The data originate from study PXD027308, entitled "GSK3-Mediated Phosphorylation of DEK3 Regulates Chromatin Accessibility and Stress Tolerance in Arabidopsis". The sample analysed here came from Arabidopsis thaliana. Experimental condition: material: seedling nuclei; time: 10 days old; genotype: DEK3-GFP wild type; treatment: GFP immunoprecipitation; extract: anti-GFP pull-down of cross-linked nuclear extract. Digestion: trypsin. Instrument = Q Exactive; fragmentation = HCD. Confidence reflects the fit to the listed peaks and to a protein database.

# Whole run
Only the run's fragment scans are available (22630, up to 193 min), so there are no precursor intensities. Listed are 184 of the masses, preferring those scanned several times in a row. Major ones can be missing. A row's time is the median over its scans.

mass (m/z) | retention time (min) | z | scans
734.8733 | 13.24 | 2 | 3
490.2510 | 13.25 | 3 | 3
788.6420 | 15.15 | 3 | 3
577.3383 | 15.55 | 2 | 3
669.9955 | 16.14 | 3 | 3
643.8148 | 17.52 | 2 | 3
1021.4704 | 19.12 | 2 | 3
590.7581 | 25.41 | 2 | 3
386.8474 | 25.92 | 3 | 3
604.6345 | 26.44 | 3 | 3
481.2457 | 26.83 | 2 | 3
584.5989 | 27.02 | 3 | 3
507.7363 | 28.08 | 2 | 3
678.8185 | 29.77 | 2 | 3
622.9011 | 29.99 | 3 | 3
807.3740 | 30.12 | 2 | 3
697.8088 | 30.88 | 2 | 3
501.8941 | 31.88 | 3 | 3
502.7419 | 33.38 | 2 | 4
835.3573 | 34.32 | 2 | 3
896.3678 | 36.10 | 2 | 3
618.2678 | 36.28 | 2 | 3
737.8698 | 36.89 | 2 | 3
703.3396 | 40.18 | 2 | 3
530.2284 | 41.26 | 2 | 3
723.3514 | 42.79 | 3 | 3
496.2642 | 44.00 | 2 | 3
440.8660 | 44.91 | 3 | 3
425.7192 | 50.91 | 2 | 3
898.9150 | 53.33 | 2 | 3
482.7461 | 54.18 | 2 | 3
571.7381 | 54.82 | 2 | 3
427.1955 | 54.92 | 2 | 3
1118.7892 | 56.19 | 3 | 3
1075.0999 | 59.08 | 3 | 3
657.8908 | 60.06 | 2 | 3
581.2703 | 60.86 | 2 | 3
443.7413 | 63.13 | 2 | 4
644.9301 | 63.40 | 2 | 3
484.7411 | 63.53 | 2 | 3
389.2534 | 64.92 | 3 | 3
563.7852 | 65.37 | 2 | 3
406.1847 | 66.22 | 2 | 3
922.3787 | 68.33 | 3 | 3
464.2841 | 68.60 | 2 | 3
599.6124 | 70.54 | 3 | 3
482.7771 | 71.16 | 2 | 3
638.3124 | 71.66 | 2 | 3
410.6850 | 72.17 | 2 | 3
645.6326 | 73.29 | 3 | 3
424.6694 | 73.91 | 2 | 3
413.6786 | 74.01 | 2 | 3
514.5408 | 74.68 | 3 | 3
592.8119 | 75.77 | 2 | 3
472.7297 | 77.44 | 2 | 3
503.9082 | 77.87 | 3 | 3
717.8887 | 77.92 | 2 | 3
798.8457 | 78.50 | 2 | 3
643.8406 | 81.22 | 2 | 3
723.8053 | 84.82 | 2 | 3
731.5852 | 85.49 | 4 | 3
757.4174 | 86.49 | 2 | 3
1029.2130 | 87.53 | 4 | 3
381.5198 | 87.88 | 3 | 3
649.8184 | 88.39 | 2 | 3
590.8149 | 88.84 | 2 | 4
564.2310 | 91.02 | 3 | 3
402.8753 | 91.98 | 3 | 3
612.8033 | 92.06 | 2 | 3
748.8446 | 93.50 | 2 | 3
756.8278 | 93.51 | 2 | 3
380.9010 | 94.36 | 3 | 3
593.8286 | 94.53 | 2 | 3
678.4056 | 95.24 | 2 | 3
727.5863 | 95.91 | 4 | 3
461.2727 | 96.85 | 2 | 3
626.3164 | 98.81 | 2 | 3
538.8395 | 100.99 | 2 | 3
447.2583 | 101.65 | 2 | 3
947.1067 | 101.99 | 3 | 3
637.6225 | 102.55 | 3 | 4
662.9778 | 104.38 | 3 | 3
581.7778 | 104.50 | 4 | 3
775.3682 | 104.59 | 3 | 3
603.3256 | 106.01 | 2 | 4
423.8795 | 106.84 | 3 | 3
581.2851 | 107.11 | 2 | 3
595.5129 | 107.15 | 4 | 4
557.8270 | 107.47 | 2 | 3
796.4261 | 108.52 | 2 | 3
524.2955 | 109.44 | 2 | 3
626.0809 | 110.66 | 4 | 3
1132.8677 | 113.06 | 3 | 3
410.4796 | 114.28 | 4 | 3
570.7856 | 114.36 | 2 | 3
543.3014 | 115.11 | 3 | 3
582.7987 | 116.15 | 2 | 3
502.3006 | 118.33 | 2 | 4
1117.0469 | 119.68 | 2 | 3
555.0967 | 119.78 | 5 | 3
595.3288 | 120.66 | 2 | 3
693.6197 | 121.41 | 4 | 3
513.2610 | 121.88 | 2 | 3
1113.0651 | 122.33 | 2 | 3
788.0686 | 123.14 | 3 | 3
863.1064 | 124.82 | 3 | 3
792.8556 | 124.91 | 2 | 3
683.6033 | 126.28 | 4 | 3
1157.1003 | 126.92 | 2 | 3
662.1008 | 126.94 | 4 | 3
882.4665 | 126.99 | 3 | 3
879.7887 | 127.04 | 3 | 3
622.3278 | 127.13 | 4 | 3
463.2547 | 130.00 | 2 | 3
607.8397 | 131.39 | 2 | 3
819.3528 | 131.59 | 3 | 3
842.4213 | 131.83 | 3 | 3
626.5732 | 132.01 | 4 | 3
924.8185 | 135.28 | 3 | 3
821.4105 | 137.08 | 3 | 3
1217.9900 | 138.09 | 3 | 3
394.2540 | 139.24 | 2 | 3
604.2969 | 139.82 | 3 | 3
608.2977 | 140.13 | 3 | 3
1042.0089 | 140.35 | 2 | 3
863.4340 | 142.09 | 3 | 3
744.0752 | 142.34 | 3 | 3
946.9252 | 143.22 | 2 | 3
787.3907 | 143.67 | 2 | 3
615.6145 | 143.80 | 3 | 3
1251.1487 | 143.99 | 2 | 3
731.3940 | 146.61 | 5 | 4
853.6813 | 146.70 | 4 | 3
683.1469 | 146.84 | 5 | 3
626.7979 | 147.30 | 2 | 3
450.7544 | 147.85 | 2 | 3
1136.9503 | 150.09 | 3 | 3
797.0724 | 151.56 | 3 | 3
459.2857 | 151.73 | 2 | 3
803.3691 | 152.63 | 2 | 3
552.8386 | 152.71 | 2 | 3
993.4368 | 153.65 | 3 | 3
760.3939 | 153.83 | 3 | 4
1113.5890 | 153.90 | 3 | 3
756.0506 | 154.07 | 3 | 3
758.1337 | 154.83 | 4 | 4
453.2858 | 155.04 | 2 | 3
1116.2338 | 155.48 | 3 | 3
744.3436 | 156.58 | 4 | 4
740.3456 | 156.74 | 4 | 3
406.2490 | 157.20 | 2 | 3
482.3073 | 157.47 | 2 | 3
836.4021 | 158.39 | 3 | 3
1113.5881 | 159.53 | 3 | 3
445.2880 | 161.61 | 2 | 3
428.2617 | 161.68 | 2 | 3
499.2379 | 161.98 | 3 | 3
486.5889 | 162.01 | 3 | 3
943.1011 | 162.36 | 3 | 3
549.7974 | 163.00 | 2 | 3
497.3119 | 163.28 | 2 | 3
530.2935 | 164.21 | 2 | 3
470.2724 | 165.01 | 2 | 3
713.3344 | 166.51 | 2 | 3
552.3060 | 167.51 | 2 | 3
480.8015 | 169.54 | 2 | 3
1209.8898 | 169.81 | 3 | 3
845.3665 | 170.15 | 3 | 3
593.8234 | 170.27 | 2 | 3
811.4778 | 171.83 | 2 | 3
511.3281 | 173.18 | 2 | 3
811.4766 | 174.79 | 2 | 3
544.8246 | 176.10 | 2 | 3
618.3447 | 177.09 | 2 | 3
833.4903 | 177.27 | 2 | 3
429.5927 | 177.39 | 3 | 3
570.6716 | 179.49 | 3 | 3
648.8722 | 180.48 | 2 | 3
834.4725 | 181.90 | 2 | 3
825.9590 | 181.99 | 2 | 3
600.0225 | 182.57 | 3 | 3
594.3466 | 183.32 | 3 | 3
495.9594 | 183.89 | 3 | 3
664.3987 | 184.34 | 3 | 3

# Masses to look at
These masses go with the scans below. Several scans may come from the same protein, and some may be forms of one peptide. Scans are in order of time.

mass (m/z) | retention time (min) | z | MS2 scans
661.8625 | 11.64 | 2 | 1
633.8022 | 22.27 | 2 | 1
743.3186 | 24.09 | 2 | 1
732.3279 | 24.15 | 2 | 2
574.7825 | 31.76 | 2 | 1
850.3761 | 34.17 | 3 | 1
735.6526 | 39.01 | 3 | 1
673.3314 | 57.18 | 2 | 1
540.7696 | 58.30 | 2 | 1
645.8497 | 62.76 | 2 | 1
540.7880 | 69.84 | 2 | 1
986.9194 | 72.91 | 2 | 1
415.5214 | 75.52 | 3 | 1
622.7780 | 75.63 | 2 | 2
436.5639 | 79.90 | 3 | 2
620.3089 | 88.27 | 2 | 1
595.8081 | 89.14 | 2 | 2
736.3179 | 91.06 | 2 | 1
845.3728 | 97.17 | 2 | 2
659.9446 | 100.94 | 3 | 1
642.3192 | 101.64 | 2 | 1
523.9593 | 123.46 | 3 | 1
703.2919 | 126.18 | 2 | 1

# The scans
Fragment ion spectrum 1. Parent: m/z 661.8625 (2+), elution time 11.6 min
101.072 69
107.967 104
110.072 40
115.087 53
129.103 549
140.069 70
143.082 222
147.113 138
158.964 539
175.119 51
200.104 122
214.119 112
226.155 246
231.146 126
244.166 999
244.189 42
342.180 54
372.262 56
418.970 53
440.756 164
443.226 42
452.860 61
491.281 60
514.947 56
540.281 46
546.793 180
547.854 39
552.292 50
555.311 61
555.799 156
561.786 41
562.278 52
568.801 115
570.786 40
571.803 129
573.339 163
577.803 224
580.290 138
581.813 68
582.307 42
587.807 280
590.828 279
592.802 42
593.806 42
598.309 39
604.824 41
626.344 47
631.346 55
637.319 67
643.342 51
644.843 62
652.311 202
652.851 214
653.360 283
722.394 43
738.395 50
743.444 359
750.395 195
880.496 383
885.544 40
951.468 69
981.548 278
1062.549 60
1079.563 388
Best match: AAAQTHGISNKPK - 0.99
Source protein: Transcription initiation factor IIE subunit beta (At4g20330, A0A178UVI2)
Interpreted peaks: 101.072 (imm(Q)) | 110.072 (imm(H)) | 115.087 (a2) | 129.103 (y1-H2O) | 143.082 (b2) | 147.113 (y1) | 200.104 (internal AQ) | 214.119 (b3) | 226.155 (y2-H2O) | 244.166 (y2) | 342.180 (b4) | 372.262 (y3) | 440.756 (y8 2+) | 443.226 (b5) | 491.281 (y9 2+) | 540.281 (b11 2+) | 546.793 (y10-NH3 2+) | 552.292 (a6) | 555.311 (y10 2+) | 562.278 (b6-H2O) | 573.339 (y5) | 580.290 (b6) | 582.307 (y11-NH3 2+) | 590.828 (y11 2+) | 626.344 (y12 2+) | 652.851 (prec-H2O 2+) | 653.360 (prec-NH3 2+) | 722.394 (a8) | 743.444 (y7) | 750.395 (b8) | 880.496 (y8) | 951.468 (b10) | 981.548 (y9) | 1062.549 (b11-NH3) | 1079.563 (b11)

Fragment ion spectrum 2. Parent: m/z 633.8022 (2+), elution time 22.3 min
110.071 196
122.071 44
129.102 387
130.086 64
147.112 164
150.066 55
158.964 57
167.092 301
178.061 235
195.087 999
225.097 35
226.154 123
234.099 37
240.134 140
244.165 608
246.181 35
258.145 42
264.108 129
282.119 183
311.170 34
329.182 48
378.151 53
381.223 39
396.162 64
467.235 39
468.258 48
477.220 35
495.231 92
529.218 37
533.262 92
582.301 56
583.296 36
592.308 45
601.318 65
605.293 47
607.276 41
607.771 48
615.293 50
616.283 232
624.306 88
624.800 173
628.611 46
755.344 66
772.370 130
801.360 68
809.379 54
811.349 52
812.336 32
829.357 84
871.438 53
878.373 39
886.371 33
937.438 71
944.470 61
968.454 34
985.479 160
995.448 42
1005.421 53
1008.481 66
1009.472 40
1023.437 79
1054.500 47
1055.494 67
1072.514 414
Best match: GHSNVW[+3.9949]NSHPK - 0.90
Source protein: Small ribosomal subunit protein uS14z/uS14y/uS14x (RPS29A, Q680P8)
Interpreted peaks: 110.071 (imm(H)) | 129.102 (y1-H2O) | 130.086 (y1-NH3) | 147.112 (y1) | 167.092 (a2) | 195.087 (b2) | 225.097 (internal HS) | 226.154 (y2-H2O) | 244.165 (y2) | 264.108 (b3-H2O) | 282.119 (b3) | 378.151 (b4-H2O) | 381.223 (y3) | 396.162 (b4) | 467.235 (a5) | 468.258 (y4) | 477.220 (b5-H2O) | 495.231 (b5) | 529.218 (internal W[+3.9949]NSH) | 582.301 (y5) | 605.293 (y10 2+) | 624.800 (prec-H2O 2+) | 755.344 (y6-NH3) | 772.370 (y6) | 871.438 (y7) | 886.371 (b8) | 968.454 (y8-NH3) | 985.479 (y8) | 995.448 (a9) | 1005.421 (b9-H2O) | 1023.437 (b9) | 1054.500 (y9-H2O) | 1055.494 (y9-NH3) | 1072.514 (y9)

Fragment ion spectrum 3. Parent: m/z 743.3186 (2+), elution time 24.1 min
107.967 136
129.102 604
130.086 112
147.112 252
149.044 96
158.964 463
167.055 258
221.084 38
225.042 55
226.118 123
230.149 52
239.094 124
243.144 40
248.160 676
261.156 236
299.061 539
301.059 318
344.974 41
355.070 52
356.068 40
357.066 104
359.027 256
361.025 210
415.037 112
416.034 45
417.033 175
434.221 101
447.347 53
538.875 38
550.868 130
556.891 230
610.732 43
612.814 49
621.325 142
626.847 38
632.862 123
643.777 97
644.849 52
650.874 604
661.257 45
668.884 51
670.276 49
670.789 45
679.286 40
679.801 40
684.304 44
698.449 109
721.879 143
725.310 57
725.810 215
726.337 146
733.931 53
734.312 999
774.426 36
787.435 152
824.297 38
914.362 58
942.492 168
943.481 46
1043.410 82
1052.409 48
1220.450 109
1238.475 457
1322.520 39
Best match: EANKEDDVEADTK with a sodium ion in place of a proton (+21.982 Da); the site is not settled - 0.90
Source protein: DEK domain-containing chromatin-associated protein 4 (DEK4, F4K4Y5)
Interpreted peaks: 129.102 (y1-H2O) | 130.086 (y1-NH3) | 147.112 (y1) | 230.149 (y2-H2O) | 248.160 (y2) | 434.221 (y4) | 610.732 (b11-H2O 2+) | 661.257 (b12-H2O 2+) | 734.312 (prec-H2O 2+) | 824.297 (b7) | 914.362 (y8) | 1043.410 (y9) | 1052.409 (b9) | 1238.475 (b11)

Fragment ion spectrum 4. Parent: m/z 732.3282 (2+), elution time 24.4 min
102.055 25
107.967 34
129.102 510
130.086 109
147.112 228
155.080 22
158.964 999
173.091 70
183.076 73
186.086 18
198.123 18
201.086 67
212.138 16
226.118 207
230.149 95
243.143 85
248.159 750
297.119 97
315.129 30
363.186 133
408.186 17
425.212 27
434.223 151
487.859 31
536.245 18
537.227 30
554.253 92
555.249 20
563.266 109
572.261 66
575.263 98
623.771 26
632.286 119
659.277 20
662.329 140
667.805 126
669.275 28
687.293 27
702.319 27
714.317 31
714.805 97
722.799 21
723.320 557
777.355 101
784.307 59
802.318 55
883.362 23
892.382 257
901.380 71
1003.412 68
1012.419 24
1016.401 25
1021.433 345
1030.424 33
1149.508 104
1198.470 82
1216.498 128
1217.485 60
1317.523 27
Against scan 3, this peptide measures about 21.98 Da lighter. Shared peaks include scan 3's y1, y2 and y4. Shifted by that mass: scan 3's b7 to 802.318, b9 to 1030.424, b11 to 1216.498, y8 to 892.382, y9 to 1021.433.
Best match: EANKEDDVEADTK - 0.99
Source protein: DEK domain-containing chromatin-associated protein 4 (DEK4, F4K4Y5)
Interpreted peaks: 102.055 (a1) | 129.102 (y1-H2O) | 130.086 (y1-NH3) | 147.112 (y1) | 173.091 (a2) | 183.076 (b2-H2O) | 186.086 (internal AN) | 201.086 (b2) | 230.149 (y2-H2O) | 243.143 (internal NK) | 248.159 (y2) | 297.119 (b3-H2O) | 315.129 (b3) | 363.186 (y3) | 425.212 (b4-H2O) | 434.223 (y4) | 554.253 (b5-H2O) | 563.266 (y5) | 572.261 (b5) | 575.263 (y10 2+) | 623.771 (y11-NH3 2+) | 632.286 (y11 2+) | 659.277 (b12 2+) | 662.329 (y6) | 667.805 (y12 2+) | 669.275 (b6-H2O) | 687.293 (b6) | 723.320 (prec-H2O 2+) | 777.355 (y7) | 784.307 (b7-H2O) | 802.318 (b7) | 883.362 (b8-H2O) | 892.382 (y8) | 901.380 (b8) | 1003.412 (y9-H2O) | 1012.419 (b9-H2O) | 1021.433 (y9) | 1030.424 (b9) | 1149.508 (y10) | 1198.470 (b11-H2O) | 1216.498 (b11) | 1317.523 (b12)

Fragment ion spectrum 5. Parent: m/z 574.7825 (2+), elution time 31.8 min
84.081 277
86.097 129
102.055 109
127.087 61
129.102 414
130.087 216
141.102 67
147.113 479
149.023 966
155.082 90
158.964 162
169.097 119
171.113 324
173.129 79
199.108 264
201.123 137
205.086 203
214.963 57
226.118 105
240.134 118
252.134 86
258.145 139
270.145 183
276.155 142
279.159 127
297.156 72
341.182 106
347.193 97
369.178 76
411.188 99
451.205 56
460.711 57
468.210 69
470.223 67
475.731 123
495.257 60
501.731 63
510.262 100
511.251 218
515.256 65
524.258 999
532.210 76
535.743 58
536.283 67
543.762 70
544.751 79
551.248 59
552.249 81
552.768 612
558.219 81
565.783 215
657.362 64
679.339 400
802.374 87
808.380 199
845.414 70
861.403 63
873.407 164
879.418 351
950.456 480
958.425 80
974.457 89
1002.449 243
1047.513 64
Best match: unassigned

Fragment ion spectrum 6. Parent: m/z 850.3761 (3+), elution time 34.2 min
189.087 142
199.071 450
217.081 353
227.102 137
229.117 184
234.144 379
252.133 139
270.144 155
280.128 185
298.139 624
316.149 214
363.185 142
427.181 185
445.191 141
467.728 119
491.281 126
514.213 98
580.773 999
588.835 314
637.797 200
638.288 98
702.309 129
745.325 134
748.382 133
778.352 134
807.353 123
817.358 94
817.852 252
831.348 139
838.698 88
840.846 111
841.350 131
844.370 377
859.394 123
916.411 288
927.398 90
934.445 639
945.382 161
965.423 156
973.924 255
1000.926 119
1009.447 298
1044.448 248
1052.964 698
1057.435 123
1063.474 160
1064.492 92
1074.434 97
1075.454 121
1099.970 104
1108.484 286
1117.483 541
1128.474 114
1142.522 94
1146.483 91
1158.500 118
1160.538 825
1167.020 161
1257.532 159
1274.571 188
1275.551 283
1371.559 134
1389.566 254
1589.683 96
Best match: ESVESADNKDAENPEGEQEKESK - 0.99
Source protein: DEK domain-containing chromatin-associated protein 4 (DEK4, F4K4Y5)
Interpreted peaks: 189.087 (a2) | 199.071 (b2-H2O) | 217.081 (b2) | 227.102 (internal PE) | 229.117 (internal VE) | 234.144 (y2) | 298.139 (b3-H2O) | 316.149 (b3) | 363.185 (y3) | 427.181 (b4-H2O) | 445.191 (b4) | 467.728 (y8 2+) | 491.281 (y4) | 514.213 (b5-H2O) | 580.773 (y10 2+) | 637.797 (y11 2+) | 702.309 (y12 2+) | 745.325 (y20 3+) | 748.382 (y6) | 778.352 (y21 3+) | 807.353 (y22 3+) | 844.370 (prec-H2O 3+) | 859.394 (y15 2+) | 916.411 (y16 2+) | 934.445 (y8) | 965.423 (y17-NH3 2+) | 973.924 (y17 2+) | 1000.926 (y18-NH3 2+) | 1009.447 (y18 2+) | 1044.448 (y19-NH3 2+) | 1052.964 (y19 2+) | 1057.435 (b10-H2O) | 1063.474 (y9) | 1075.454 (b10) | 1108.484 (y20-H2O 2+) | 1117.483 (y20 2+) | 1128.474 (b11-H2O) | 1142.522 (y10-H2O) | 1146.483 (b11) | 1158.500 (b21 2+) | 1160.538 (y10) | 1167.020 (y21 2+) | 1257.532 (b12-H2O) | 1274.571 (y11) | 1371.559 (b13-H2O) | 1389.566 (b13) | 1589.683 (y14)

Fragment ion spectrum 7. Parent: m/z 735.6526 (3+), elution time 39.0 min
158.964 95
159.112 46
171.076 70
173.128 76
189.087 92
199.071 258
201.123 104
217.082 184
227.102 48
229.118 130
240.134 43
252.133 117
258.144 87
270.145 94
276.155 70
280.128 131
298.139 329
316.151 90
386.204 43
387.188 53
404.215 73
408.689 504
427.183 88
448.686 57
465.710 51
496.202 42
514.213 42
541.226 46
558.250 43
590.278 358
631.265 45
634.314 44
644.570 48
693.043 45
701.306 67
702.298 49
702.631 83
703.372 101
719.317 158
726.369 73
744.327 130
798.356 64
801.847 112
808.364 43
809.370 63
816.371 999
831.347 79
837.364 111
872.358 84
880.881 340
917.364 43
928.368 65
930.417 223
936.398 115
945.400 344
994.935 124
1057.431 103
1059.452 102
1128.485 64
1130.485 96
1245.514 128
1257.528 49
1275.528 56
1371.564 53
Against scan 6, the neutral mass is about 344.17 Da lighter. Shared peaks include scan 6's b2 and b3. Moved by the same mass, divided by the ion's charge: that scan's y6 to 404.215 (y3 here), y8 to 590.278 (y5 here), y9 to 719.317 (y6 here), y10 to 816.371 (y7 here), y10 2+ to 408.689 (y7 2+ here).
Best match: ESVESADNKDAENPEGEQEK - 0.99
Source protein: DEK domain-containing chromatin-associated protein 4 (DEK4, F4K4Y5)
Interpreted peaks: 189.087 (a2) | 199.071 (b2-H2O) | 201.123 (internal VE-CO) | 217.082 (b2) | 227.102 (internal PE) | 229.118 (internal VE) | 258.144 (y2-H2O) | 276.155 (y2) | 298.139 (b3-H2O) | 316.151 (b3) | 386.204 (y3-H2O) | 387.188 (y3-NH3) | 404.215 (y3) | 408.689 (y7 2+) | 427.183 (b4-H2O) | 465.710 (y8 2+) | 514.213 (b5-H2O) | 541.226 (internal PEGEQ) | 590.278 (y5) | 701.306 (y6-H2O) | 702.298 (y6-NH3) | 719.317 (y6) | 744.327 (y13 2+) | 798.356 (y7-H2O) | 801.847 (y14 2+) | 816.371 (y7) | 837.364 (y15 2+) | 872.358 (y16-NH3 2+) | 880.881 (y16 2+) | 930.417 (y8) | 936.398 (y17-H2O 2+) | 945.400 (y17 2+) | 994.935 (y18 2+) | 1057.431 (b10-H2O) | 1059.452 (y9) | 1128.485 (b11-H2O) | 1130.485 (y10) | 1245.514 (y11) | 1257.528 (b12-H2O) | 1275.528 (b12) | 1371.564 (b13-H2O)

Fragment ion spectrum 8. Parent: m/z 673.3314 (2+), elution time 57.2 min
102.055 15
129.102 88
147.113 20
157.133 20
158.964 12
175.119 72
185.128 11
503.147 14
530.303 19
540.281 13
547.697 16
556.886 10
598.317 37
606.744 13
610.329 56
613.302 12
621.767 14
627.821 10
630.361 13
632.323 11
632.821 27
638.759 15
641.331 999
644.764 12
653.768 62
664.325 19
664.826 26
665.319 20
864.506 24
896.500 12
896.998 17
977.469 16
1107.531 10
Best match: no confident match

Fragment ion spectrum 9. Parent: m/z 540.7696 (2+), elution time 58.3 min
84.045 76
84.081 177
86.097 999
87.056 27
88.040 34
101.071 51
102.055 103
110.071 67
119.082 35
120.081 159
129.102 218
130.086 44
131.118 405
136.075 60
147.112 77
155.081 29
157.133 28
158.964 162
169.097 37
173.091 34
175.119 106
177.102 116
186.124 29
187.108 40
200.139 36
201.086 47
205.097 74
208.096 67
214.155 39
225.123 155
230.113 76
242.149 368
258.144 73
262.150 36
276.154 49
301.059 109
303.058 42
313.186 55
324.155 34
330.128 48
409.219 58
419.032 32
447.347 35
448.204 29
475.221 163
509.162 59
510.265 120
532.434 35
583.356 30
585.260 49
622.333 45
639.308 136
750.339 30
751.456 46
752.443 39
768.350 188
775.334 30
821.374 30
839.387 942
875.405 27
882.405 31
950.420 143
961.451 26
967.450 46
Best match: LQAEETFSR - 0.99
Source protein: hypothetical protein (AT9943_LOCUS13397, A0A7G2EWN5)
Interpreted peaks: 84.045 (imm(E-H2O)) | 86.097 (imm(L/I)) | 101.071 (imm(Q)) | 102.055 (imm(E)) | 120.081 (imm(F)) | 173.091 (internal AE-CO) | 175.119 (y1) | 201.086 (internal AE) | 214.155 (a2) | 225.123 (b2-NH3) | 242.149 (b2) | 262.150 (y2) | 313.186 (b3) | 330.128 (internal AEE) | 409.219 (y3) | 475.221 (y8-H2O 2+) | 510.265 (y4) | 639.308 (y5) | 750.339 (y6-H2O) | 768.350 (y6) | 821.374 (y7-H2O) | 839.387 (y7) | 950.420 (y8-NH3) | 967.450 (y8)

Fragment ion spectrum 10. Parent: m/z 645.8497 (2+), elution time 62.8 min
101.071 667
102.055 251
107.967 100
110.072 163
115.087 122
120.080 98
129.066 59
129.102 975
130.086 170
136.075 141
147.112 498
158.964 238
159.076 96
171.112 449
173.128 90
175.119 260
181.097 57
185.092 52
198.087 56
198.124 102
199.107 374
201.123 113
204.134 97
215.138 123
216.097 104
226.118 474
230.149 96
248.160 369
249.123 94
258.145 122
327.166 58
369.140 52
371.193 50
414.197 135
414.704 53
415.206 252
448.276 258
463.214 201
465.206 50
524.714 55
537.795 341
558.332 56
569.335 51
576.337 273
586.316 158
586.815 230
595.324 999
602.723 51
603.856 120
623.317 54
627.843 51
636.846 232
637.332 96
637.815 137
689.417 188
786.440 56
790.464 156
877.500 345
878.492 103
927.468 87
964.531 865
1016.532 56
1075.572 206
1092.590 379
Best match: TPQSSTLQSITK - 0.99
Source protein: WRKY transcription factor 1 (WRKY1, Q9SI37)
Interpreted peaks: 101.071 (imm(Q)) | 129.102 (y1-H2O) | 130.086 (y1-NH3) | 147.112 (y1) | 171.112 (a2) | 173.128 (internal SI-CO) | 181.097 (b2-H2O) | 198.087 (internal QS-H2O) | 198.124 (internal PQ-CO) | 199.107 (b2) | 201.123 (internal SI) | 215.138 (internal TL) | 216.097 (internal QS) | 226.118 (internal PQ) | 230.149 (y2-H2O) | 248.160 (y2) | 327.166 (b3) | 414.197 (b4) | 448.276 (y4) | 537.795 (y10-H2O 2+) | 576.337 (y5) | 586.316 (y11-H2O 2+) | 586.815 (y11-NH3 2+) | 595.324 (y11 2+) | 636.846 (prec-H2O 2+) | 637.332 (prec-NH3 2+) | 689.417 (y6) | 790.464 (y7) | 877.500 (y8) | 964.531 (y9) | 1092.590 (y10)

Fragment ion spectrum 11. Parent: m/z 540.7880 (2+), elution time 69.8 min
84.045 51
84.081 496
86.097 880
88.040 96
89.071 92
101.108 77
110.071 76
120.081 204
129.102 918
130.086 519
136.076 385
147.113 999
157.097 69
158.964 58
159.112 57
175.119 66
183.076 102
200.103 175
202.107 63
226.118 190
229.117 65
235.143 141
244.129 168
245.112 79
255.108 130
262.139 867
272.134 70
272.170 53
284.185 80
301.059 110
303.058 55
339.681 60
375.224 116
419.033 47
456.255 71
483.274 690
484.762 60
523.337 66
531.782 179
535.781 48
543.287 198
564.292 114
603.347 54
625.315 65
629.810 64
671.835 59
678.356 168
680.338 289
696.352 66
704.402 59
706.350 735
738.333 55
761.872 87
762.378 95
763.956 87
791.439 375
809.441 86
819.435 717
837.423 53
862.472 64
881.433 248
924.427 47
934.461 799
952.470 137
Best match: DRLASYLDK - 0.99
Interpreted peaks: 84.081 (imm(K-NH3)) | 86.097 (imm(L/I)) | 88.040 (a1) | 101.108 (imm(K)) | 129.102 (y1-H2O) | 130.086 (y1-NH3) | 136.076 (imm(Y)) | 147.113 (y1) | 229.117 (internal LD) | 244.129 (y2-H2O) | 245.112 (y2-NH3) | 255.108 (b2-NH3) | 262.139 (y2) | 272.134 (b2) | 375.224 (y3) | 456.255 (b4) | 483.274 (y8 2+) | 531.782 (prec-H2O 2+) | 543.287 (b5) | 625.315 (y5) | 678.356 (a6) | 696.352 (y6) | 706.350 (b6) | 791.439 (a7) | 809.441 (y7) | 819.435 (b7) | 934.461 (b8)

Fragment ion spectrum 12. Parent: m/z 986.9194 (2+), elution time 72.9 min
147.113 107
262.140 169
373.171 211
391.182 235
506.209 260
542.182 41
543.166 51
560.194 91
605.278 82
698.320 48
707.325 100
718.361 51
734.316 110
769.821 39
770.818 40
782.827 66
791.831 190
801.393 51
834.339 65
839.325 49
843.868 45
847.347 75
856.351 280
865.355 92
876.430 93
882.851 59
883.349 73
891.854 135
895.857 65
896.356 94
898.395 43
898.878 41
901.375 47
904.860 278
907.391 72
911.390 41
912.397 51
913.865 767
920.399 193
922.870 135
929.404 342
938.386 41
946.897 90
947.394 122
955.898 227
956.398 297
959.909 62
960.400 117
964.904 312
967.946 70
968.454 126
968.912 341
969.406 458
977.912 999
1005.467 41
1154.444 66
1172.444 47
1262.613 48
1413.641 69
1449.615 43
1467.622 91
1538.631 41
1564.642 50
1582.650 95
Best match: no reliable match

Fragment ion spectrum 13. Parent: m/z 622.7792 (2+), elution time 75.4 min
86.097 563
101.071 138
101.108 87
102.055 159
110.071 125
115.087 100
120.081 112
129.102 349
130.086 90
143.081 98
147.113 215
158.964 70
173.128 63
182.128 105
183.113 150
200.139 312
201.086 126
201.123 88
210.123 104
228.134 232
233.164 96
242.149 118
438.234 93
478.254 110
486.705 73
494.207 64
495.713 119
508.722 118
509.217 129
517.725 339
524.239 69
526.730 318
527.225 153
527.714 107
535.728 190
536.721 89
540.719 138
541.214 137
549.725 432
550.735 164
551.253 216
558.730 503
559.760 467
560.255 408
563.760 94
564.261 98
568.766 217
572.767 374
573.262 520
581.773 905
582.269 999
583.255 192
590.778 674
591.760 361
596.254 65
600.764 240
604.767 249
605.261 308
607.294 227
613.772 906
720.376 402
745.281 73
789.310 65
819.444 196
Best match: unidentified

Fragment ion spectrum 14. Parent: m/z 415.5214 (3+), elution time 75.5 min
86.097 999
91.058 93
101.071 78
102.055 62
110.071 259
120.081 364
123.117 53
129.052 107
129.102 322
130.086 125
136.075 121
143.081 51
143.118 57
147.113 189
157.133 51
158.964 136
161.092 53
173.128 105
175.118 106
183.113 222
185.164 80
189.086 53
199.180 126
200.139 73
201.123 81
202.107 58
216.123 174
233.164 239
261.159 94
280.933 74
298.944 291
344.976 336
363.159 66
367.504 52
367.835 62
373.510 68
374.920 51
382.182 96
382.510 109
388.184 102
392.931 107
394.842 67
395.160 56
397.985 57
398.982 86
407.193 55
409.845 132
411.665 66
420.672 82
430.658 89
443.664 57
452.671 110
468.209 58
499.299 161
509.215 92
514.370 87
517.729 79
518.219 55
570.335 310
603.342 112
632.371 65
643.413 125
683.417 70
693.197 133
Best match: QVLDNLTM[+15.9949]EK plus a calcium ion in place of two protons (+37.947 Da), site not determined - 0.35
Interpreted peaks: 86.097 (imm(L/I)) | 101.071 (a1) | 129.102 (y1-H2O) | 130.086 (y1-NH3) | 147.113 (y1) | 200.139 (a2) | 363.159 (y6-CH4SO 2+) | 395.160 (y6 2+) | 409.845 (prec-NH3 3+) | 420.672 (y7-CH4SO 2+) | 443.664 (y7-H2O 2+) | 452.671 (y7 2+) | 509.215 (y8 2+)

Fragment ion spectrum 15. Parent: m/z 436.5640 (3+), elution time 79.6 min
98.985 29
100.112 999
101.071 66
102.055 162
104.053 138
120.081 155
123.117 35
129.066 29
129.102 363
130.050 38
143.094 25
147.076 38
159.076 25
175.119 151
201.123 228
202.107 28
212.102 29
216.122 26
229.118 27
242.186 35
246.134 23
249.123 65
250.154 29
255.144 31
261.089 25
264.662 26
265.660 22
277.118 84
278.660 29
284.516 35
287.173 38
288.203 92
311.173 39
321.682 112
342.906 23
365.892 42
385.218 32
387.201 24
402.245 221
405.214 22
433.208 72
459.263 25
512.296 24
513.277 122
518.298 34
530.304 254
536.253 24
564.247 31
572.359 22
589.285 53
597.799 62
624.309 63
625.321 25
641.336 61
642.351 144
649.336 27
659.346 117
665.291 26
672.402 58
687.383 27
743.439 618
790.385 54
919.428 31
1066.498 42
Best match: IKFEMEQNLR - 0.99
Interpreted peaks: 101.071 (imm(Q)) | 102.055 (imm(E)) | 104.053 (imm(M)) | 120.081 (imm(F)) | 175.119 (y1) | 242.186 (b2) | 288.203 (y2) | 385.218 (y3-NH3) | 387.201 (internal KFE-H2O) | 402.245 (y3) | 405.214 (internal KFE) | 512.296 (y4-H2O) | 513.277 (y4-NH3) | 518.298 (b4) | 530.304 (y4) | 536.253 (internal KFEM) | 589.285 (y9-NH3 2+) | 597.799 (y9 2+) | 641.336 (y5-H2O) | 649.336 (b5) | 659.346 (y5) | 790.385 (y6) | 919.428 (y7) | 1066.498 (y8)

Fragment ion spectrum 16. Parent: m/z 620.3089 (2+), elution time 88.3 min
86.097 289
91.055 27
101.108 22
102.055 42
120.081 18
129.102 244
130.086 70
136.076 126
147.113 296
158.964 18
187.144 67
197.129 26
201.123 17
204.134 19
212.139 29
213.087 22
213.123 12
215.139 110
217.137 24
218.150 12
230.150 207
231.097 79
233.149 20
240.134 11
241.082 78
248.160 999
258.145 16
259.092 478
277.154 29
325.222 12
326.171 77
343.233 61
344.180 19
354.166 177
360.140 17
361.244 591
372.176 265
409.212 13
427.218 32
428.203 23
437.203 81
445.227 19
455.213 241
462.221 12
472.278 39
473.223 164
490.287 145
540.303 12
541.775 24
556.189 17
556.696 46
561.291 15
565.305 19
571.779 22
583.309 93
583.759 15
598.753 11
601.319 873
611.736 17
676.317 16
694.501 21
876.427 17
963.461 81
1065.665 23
Best match: YLSSLDVEDAK - 0.99
Source protein: NAP1-related protein 2 (NRP2, Q8LC68)
Interpreted peaks: 86.097 (imm(L/I)) | 101.108 (imm(K)) | 102.055 (imm(E)) | 129.102 (y1-H2O) | 130.086 (y1-NH3) | 136.076 (imm(Y)) | 147.113 (y1) | 201.123 (y2-NH3) | 218.150 (y2) | 277.154 (b2) | 462.221 (y4) | 473.223 (y9-H2O 2+) | 561.291 (y5) | 676.317 (y6) | 876.427 (y8) | 963.461 (y9)

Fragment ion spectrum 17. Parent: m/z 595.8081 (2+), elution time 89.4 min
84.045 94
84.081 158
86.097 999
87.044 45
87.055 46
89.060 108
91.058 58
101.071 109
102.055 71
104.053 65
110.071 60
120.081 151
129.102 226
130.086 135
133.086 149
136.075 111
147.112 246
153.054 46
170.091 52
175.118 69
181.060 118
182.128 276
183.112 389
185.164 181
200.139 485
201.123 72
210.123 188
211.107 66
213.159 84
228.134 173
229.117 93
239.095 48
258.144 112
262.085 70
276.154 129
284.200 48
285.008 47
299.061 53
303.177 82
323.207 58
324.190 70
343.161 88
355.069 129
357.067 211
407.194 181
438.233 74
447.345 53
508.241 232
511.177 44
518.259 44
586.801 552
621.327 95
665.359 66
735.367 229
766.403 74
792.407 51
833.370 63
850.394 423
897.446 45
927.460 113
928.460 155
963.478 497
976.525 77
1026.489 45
Best match: QVLDNLTMEK - 0.99
Interpreted peaks: 84.045 (imm(E-H2O)) | 84.081 (imm(K-NH3)) | 86.097 (imm(L/I)) | 87.055 (imm(N)) | 101.071 (a1) | 102.055 (imm(E)) | 104.053 (imm(M)) | 129.102 (y1-H2O) | 130.086 (y1-NH3) | 147.112 (y1) | 185.164 (internal VL-CO) | 200.139 (a2) | 201.123 (internal LD-CO) | 210.123 (b2-H2O) | 211.107 (b2-NH3) | 213.159 (internal VL) | 228.134 (b2) | 229.117 (internal LD) | 258.144 (y2-H2O) | 276.154 (y2) | 323.207 (b3-H2O) | 324.190 (b3-NH3) | 343.161 (internal LDN) | 407.194 (y3) | 438.233 (b4-H2O) | 508.241 (y4) | 586.801 (prec-H2O 2+) | 621.327 (y5) | 665.359 (b6-H2O) | 735.367 (y6) | 766.403 (b7-H2O) | 833.370 (y7-NH3) | 850.394 (y7) | 897.446 (b8-H2O) | 963.478 (y8) | 1026.489 (b9-H2O)

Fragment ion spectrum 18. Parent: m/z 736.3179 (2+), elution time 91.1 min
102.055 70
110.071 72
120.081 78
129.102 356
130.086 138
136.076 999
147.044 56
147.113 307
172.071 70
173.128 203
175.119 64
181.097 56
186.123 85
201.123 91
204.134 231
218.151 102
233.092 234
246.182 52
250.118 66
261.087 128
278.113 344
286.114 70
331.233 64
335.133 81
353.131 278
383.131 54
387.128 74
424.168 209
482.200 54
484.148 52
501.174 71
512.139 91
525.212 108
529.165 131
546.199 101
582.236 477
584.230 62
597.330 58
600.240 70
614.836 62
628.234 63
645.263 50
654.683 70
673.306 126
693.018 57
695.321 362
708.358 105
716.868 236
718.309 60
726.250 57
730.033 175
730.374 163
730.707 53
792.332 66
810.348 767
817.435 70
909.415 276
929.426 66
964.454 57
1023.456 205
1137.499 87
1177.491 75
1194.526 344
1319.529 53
Best match: YNGNNVDLGTAC[+45.9877]GK - 0.90
Source protein: Large ribosomal subunit protein eL30y (RPL30B, Q8VZ19) (or a close relative)
Interpreted peaks: 129.102 (y1-H2O) | 130.086 (y1-NH3) | 136.076 (imm(Y)) | 147.113 (y1) | 172.071 (internal NG) | 186.123 (y2-H2O) | 204.134 (y2) | 250.118 (a2) | 261.087 (b2-NH3) | 278.113 (b2) | 286.114 (internal NGN) | 335.133 (b3) | 353.131 (y3) | 424.168 (y4) | 525.212 (y5) | 546.199 (b5-NH3) | 582.236 (y6) | 645.263 (b6-NH3) | 695.321 (y7) | 792.332 (y8-H2O) | 810.348 (y8) | 909.415 (y9) | 1023.456 (y10) | 1137.499 (y11) | 1177.491 (y12-NH3) | 1194.526 (y12)

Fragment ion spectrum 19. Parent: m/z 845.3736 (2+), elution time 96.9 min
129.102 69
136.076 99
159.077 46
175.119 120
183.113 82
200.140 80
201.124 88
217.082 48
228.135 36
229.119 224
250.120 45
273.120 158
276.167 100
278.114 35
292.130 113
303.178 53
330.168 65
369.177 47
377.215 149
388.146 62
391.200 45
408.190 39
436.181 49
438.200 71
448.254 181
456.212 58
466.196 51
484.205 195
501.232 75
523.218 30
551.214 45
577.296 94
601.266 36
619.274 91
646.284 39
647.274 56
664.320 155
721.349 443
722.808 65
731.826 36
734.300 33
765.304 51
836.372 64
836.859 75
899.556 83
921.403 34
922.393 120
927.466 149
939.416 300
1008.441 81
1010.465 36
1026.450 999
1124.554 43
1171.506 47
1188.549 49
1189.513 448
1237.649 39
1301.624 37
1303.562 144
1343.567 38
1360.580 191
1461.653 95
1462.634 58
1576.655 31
Best match: LDTGNYSW[+31.9898]GSEATTR - 0.90
Source protein: Small ribosomal subunit protein eS8z (RPS8A, Q93VG5)
Interpreted peaks: 136.076 (imm(Y)) | 159.077 (internal TG) | 175.119 (y1) | 201.124 (a2) | 217.082 (internal DT) | 229.119 (b2) | 250.120 (internal NY-CO) | 273.120 (internal TGN) | 276.167 (y2) | 278.114 (internal NY) | 330.168 (b3) | 369.177 (b4-H2O) | 377.215 (y3) | 388.146 (internal DTGN) | 436.181 (internal TGNY) | 448.254 (y4) | 484.205 (b5-NH3) | 501.232 (b5) | 577.296 (y5) | 646.284 (b6-H2O) | 647.274 (b6-NH3) | 664.320 (y6) | 721.349 (y7) | 722.808 (y13-NH3 2+) | 734.300 (b7-NH3) | 836.372 (prec-H2O 2+) | 836.859 (prec-NH3 2+) | 921.403 (y8-H2O) | 922.393 (y8-NH3) | 939.416 (y8) | 1008.441 (y9-H2O) | 1026.450 (y9) | 1171.506 (y10-H2O) | 1189.513 (y10) | 1303.562 (y11) | 1343.567 (y12-NH3) | 1360.580 (y12) | 1576.655 (y14)

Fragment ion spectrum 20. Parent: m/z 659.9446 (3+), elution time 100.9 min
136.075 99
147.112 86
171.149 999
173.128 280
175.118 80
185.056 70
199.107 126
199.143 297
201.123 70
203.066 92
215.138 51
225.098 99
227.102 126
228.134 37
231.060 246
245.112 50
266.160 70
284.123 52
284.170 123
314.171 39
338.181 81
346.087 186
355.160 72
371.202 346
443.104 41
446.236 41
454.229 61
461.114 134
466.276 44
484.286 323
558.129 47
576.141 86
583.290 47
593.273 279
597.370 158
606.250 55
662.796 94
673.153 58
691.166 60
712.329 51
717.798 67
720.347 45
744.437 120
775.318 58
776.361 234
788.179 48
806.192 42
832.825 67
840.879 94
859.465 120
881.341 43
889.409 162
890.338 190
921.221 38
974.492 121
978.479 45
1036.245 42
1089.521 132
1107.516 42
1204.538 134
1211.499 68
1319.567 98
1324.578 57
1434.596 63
Best match: VVDDDDDDDDDFILSHK - 0.99
Source protein: hypothetical protein (AT9943_LOCUS18904, A0A7G2FCX3)
Interpreted peaks: 147.112 (y1) | 171.149 (a2) | 173.128 (internal LS-CO) | 199.143 (b2) | 201.123 (internal LS) | 203.066 (internal DD-CO) | 225.098 (internal SH) | 231.060 (internal DD) | 266.160 (y2-H2O) | 284.170 (y2) | 314.171 (b3) | 338.181 (internal LSH) | 346.087 (internal DDD) | 371.202 (y3) | 461.114 (internal DDDD) | 466.276 (y4-H2O) | 484.286 (y4) | 597.370 (y5) | 717.798 (y12 2+) | 744.437 (y6) | 775.318 (y13 2+) | 832.825 (y14 2+) | 859.465 (y7) | 881.341 (y15-H2O 2+) | 890.338 (y15 2+) | 974.492 (y8) | 1089.521 (y9) | 1204.538 (y10) | 1319.567 (y11) | 1434.596 (y12)

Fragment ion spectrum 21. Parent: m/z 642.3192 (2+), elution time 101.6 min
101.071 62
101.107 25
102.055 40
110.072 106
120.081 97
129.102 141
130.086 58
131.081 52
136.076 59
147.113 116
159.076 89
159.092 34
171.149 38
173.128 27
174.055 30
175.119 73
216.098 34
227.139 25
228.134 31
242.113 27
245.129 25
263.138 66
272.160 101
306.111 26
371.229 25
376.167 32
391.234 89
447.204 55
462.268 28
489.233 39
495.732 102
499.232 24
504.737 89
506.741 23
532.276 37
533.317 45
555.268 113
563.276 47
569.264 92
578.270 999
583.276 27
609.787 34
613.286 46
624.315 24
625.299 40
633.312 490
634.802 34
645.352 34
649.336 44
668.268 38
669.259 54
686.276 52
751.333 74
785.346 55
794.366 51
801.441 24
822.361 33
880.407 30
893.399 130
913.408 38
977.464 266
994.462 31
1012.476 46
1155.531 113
Best match: SAIVQVDAAPFK and a calcium ion in place of two protons (+37.947 Da), position not fixed by the fragments - 0.90
Source protein: Small ribosomal subunit protein eS8z (RPS8A, Q93VG5) (or a close relative)
Interpreted peaks: 101.071 (imm(Q)) | 101.107 (imm(K)) | 120.081 (imm(F)) | 129.102 (y1-H2O) | 130.086 (y1-NH3) | 131.081 (a2) | 147.113 (y1) | 159.076 (b2) | 272.160 (b3) | 371.229 (b4) | 391.234 (y3) | 462.268 (y4) | 506.741 (y9 2+) | 533.317 (y5) | 563.276 (y10 2+) | 633.312 (prec-H2O 2+) | 668.268 (y6-H2O) | 669.259 (y6-NH3) | 686.276 (y6) | 751.333 (b7) | 785.346 (y7) | 794.366 (a8) | 822.361 (b8) | 893.399 (b9) | 913.408 (y8) | 994.462 (y9-H2O) | 1012.476 (y9)

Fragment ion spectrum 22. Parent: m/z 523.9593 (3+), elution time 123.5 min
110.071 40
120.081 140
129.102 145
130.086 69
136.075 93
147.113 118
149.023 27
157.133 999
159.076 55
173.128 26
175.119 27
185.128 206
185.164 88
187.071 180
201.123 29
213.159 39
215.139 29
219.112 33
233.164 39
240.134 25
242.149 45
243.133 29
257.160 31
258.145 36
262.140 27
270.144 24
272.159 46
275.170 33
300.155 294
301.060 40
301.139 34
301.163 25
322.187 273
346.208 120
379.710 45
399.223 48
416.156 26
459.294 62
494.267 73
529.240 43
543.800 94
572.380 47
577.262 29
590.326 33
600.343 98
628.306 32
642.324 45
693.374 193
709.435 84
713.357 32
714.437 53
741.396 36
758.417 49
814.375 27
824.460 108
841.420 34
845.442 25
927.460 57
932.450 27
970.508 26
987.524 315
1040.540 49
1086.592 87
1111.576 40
Best match: AIGELVYDHLIAQK - 0.99
Source protein: Sister-chromatid cohesion protein 3 (SCC3, O82265)
Interpreted peaks: 110.071 (imm(H)) | 129.102 (y1-H2O) | 130.086 (y1-NH3) | 136.075 (imm(Y)) | 147.113 (y1) | 157.133 (a2) | 159.076 (internal GE-CO) | 185.128 (b2) | 185.164 (internal LV-CO) | 187.071 (internal GE) | 213.159 (internal LV) | 215.139 (internal EL-CO) | 242.149 (b3) | 243.133 (internal EL) | 257.160 (y2-H2O) | 258.145 (y2-NH3) | 275.170 (y2) | 300.155 (internal IGE) | 346.208 (y3) | 399.223 (internal GELV) | 416.156 (internal YDH) | 459.294 (y4) | 494.267 (y8 2+) | 529.240 (internal YDHL) | 543.800 (y9 2+) | 572.380 (y5) | 600.343 (y10 2+) | 693.374 (y12 2+) | 709.435 (y6) | 741.396 (y13-NH3 2+) | 824.460 (y7) | 987.524 (y8) | 1086.592 (y9) | 1111.576 (b10)

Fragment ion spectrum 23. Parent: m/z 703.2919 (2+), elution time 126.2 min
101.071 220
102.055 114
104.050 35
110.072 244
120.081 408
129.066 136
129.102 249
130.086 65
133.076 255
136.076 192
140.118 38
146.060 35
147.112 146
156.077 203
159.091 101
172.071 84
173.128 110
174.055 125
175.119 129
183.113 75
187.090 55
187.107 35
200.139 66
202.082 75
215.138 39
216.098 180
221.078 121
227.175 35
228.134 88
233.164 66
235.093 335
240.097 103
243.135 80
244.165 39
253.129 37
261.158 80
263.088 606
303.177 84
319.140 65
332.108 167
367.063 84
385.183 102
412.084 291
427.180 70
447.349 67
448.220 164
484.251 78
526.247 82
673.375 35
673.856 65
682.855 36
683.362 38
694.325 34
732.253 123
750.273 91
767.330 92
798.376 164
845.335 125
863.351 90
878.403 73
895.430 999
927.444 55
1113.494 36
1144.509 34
Best match: C[+45.9877]LC[+45.9877]VPPGYYGNK - 0.90
Source protein: Gibberellin-regulated protein 4 (GASA4, P46690)
Interpreted peaks: 129.102 (y1-H2O) | 130.086 (y1-NH3) | 136.076 (imm(Y)) | 147.112 (y1) | 235.093 (a2) | 261.158 (y2) | 263.088 (b2) | 412.084 (b3) | 448.220 (y8 2+) | 798.376 (y7) | 878.403 (y8-NH3) | 895.430 (y8)

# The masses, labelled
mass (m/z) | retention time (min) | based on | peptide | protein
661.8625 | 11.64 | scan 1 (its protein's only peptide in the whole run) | AAAQTHGISNKPK | Transcription initiation factor IIE subunit beta (A0A178UVI2) (rests on one peptide)
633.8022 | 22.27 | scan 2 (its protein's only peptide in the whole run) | GHSNVW[+3.9949]NSHPK | RPS29A (rests on one peptide)
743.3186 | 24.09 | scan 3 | EANKEDDVEADTK with a sodium ion in place of a proton (+21.982 Da); the site is not settled | DEK4
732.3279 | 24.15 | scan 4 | EANKEDDVEADTK | DEK4
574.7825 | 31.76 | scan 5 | not assigned | -
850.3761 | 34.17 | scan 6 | ESVESADNKDAENPEGEQEKESK | DEK4
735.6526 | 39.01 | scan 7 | ESVESADNKDAENPEGEQEK | DEK4
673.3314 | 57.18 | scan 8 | not assigned | -
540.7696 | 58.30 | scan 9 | LQAEETFSR | hypothetical protein (A0A7G2EWN5)
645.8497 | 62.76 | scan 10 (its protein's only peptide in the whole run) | TPQSSTLQSITK | WRKY1 (rests on one peptide)
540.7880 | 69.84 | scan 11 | DRLASYLDK | -
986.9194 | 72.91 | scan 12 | not assigned | -
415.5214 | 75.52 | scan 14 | QVLDNLTM[+15.9949]EK with a calcium ion in place of two protons (+37.947 Da) (unlocalised) (only a guess) | -
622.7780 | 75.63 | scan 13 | not assigned | -
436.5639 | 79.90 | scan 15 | IKFEMEQNLR | -
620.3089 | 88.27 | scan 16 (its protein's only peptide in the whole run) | YLSSLDVEDAK | NRP2 (rests on one peptide)
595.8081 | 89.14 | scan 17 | QVLDNLTMEK | -
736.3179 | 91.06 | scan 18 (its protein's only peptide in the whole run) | YNGNNVDLGTAC[+45.9877]GK | RPL30B (or a close relative) (rests on one peptide)
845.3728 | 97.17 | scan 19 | LDTGNYSW[+31.9898]GSEATTR | RPS8A
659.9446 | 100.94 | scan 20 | VVDDDDDDDDDFILSHK | hypothetical protein (A0A7G2FCX3)
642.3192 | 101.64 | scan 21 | SAIVQVDAAPFK, carrying a calcium ion in place of two protons (+37.947 Da) at an undetermined site | RPS8A (or a close relative)
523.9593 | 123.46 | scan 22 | AIGELVYDHLIAQK | SCC3
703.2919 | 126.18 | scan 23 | C[+45.9877]LC[+45.9877]VPPGYYGNK | GASA4

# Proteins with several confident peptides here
- Scans 3, 4, 6 and 7: 3 peptides of DEK domain-containing chromatin-associated protein 4 (DEK4, F4K4Y5). These scans cover residues 125-147 and 217-229 of its 778 residues.
- Scans 19 and 21: 2 peptides of Small ribosomal subunit protein eS8z (RPS8A, Q93VG5). These scans cover residues 61-75 and 100-111 of its 222 residues. 1 of the peptides could also come from a close relative.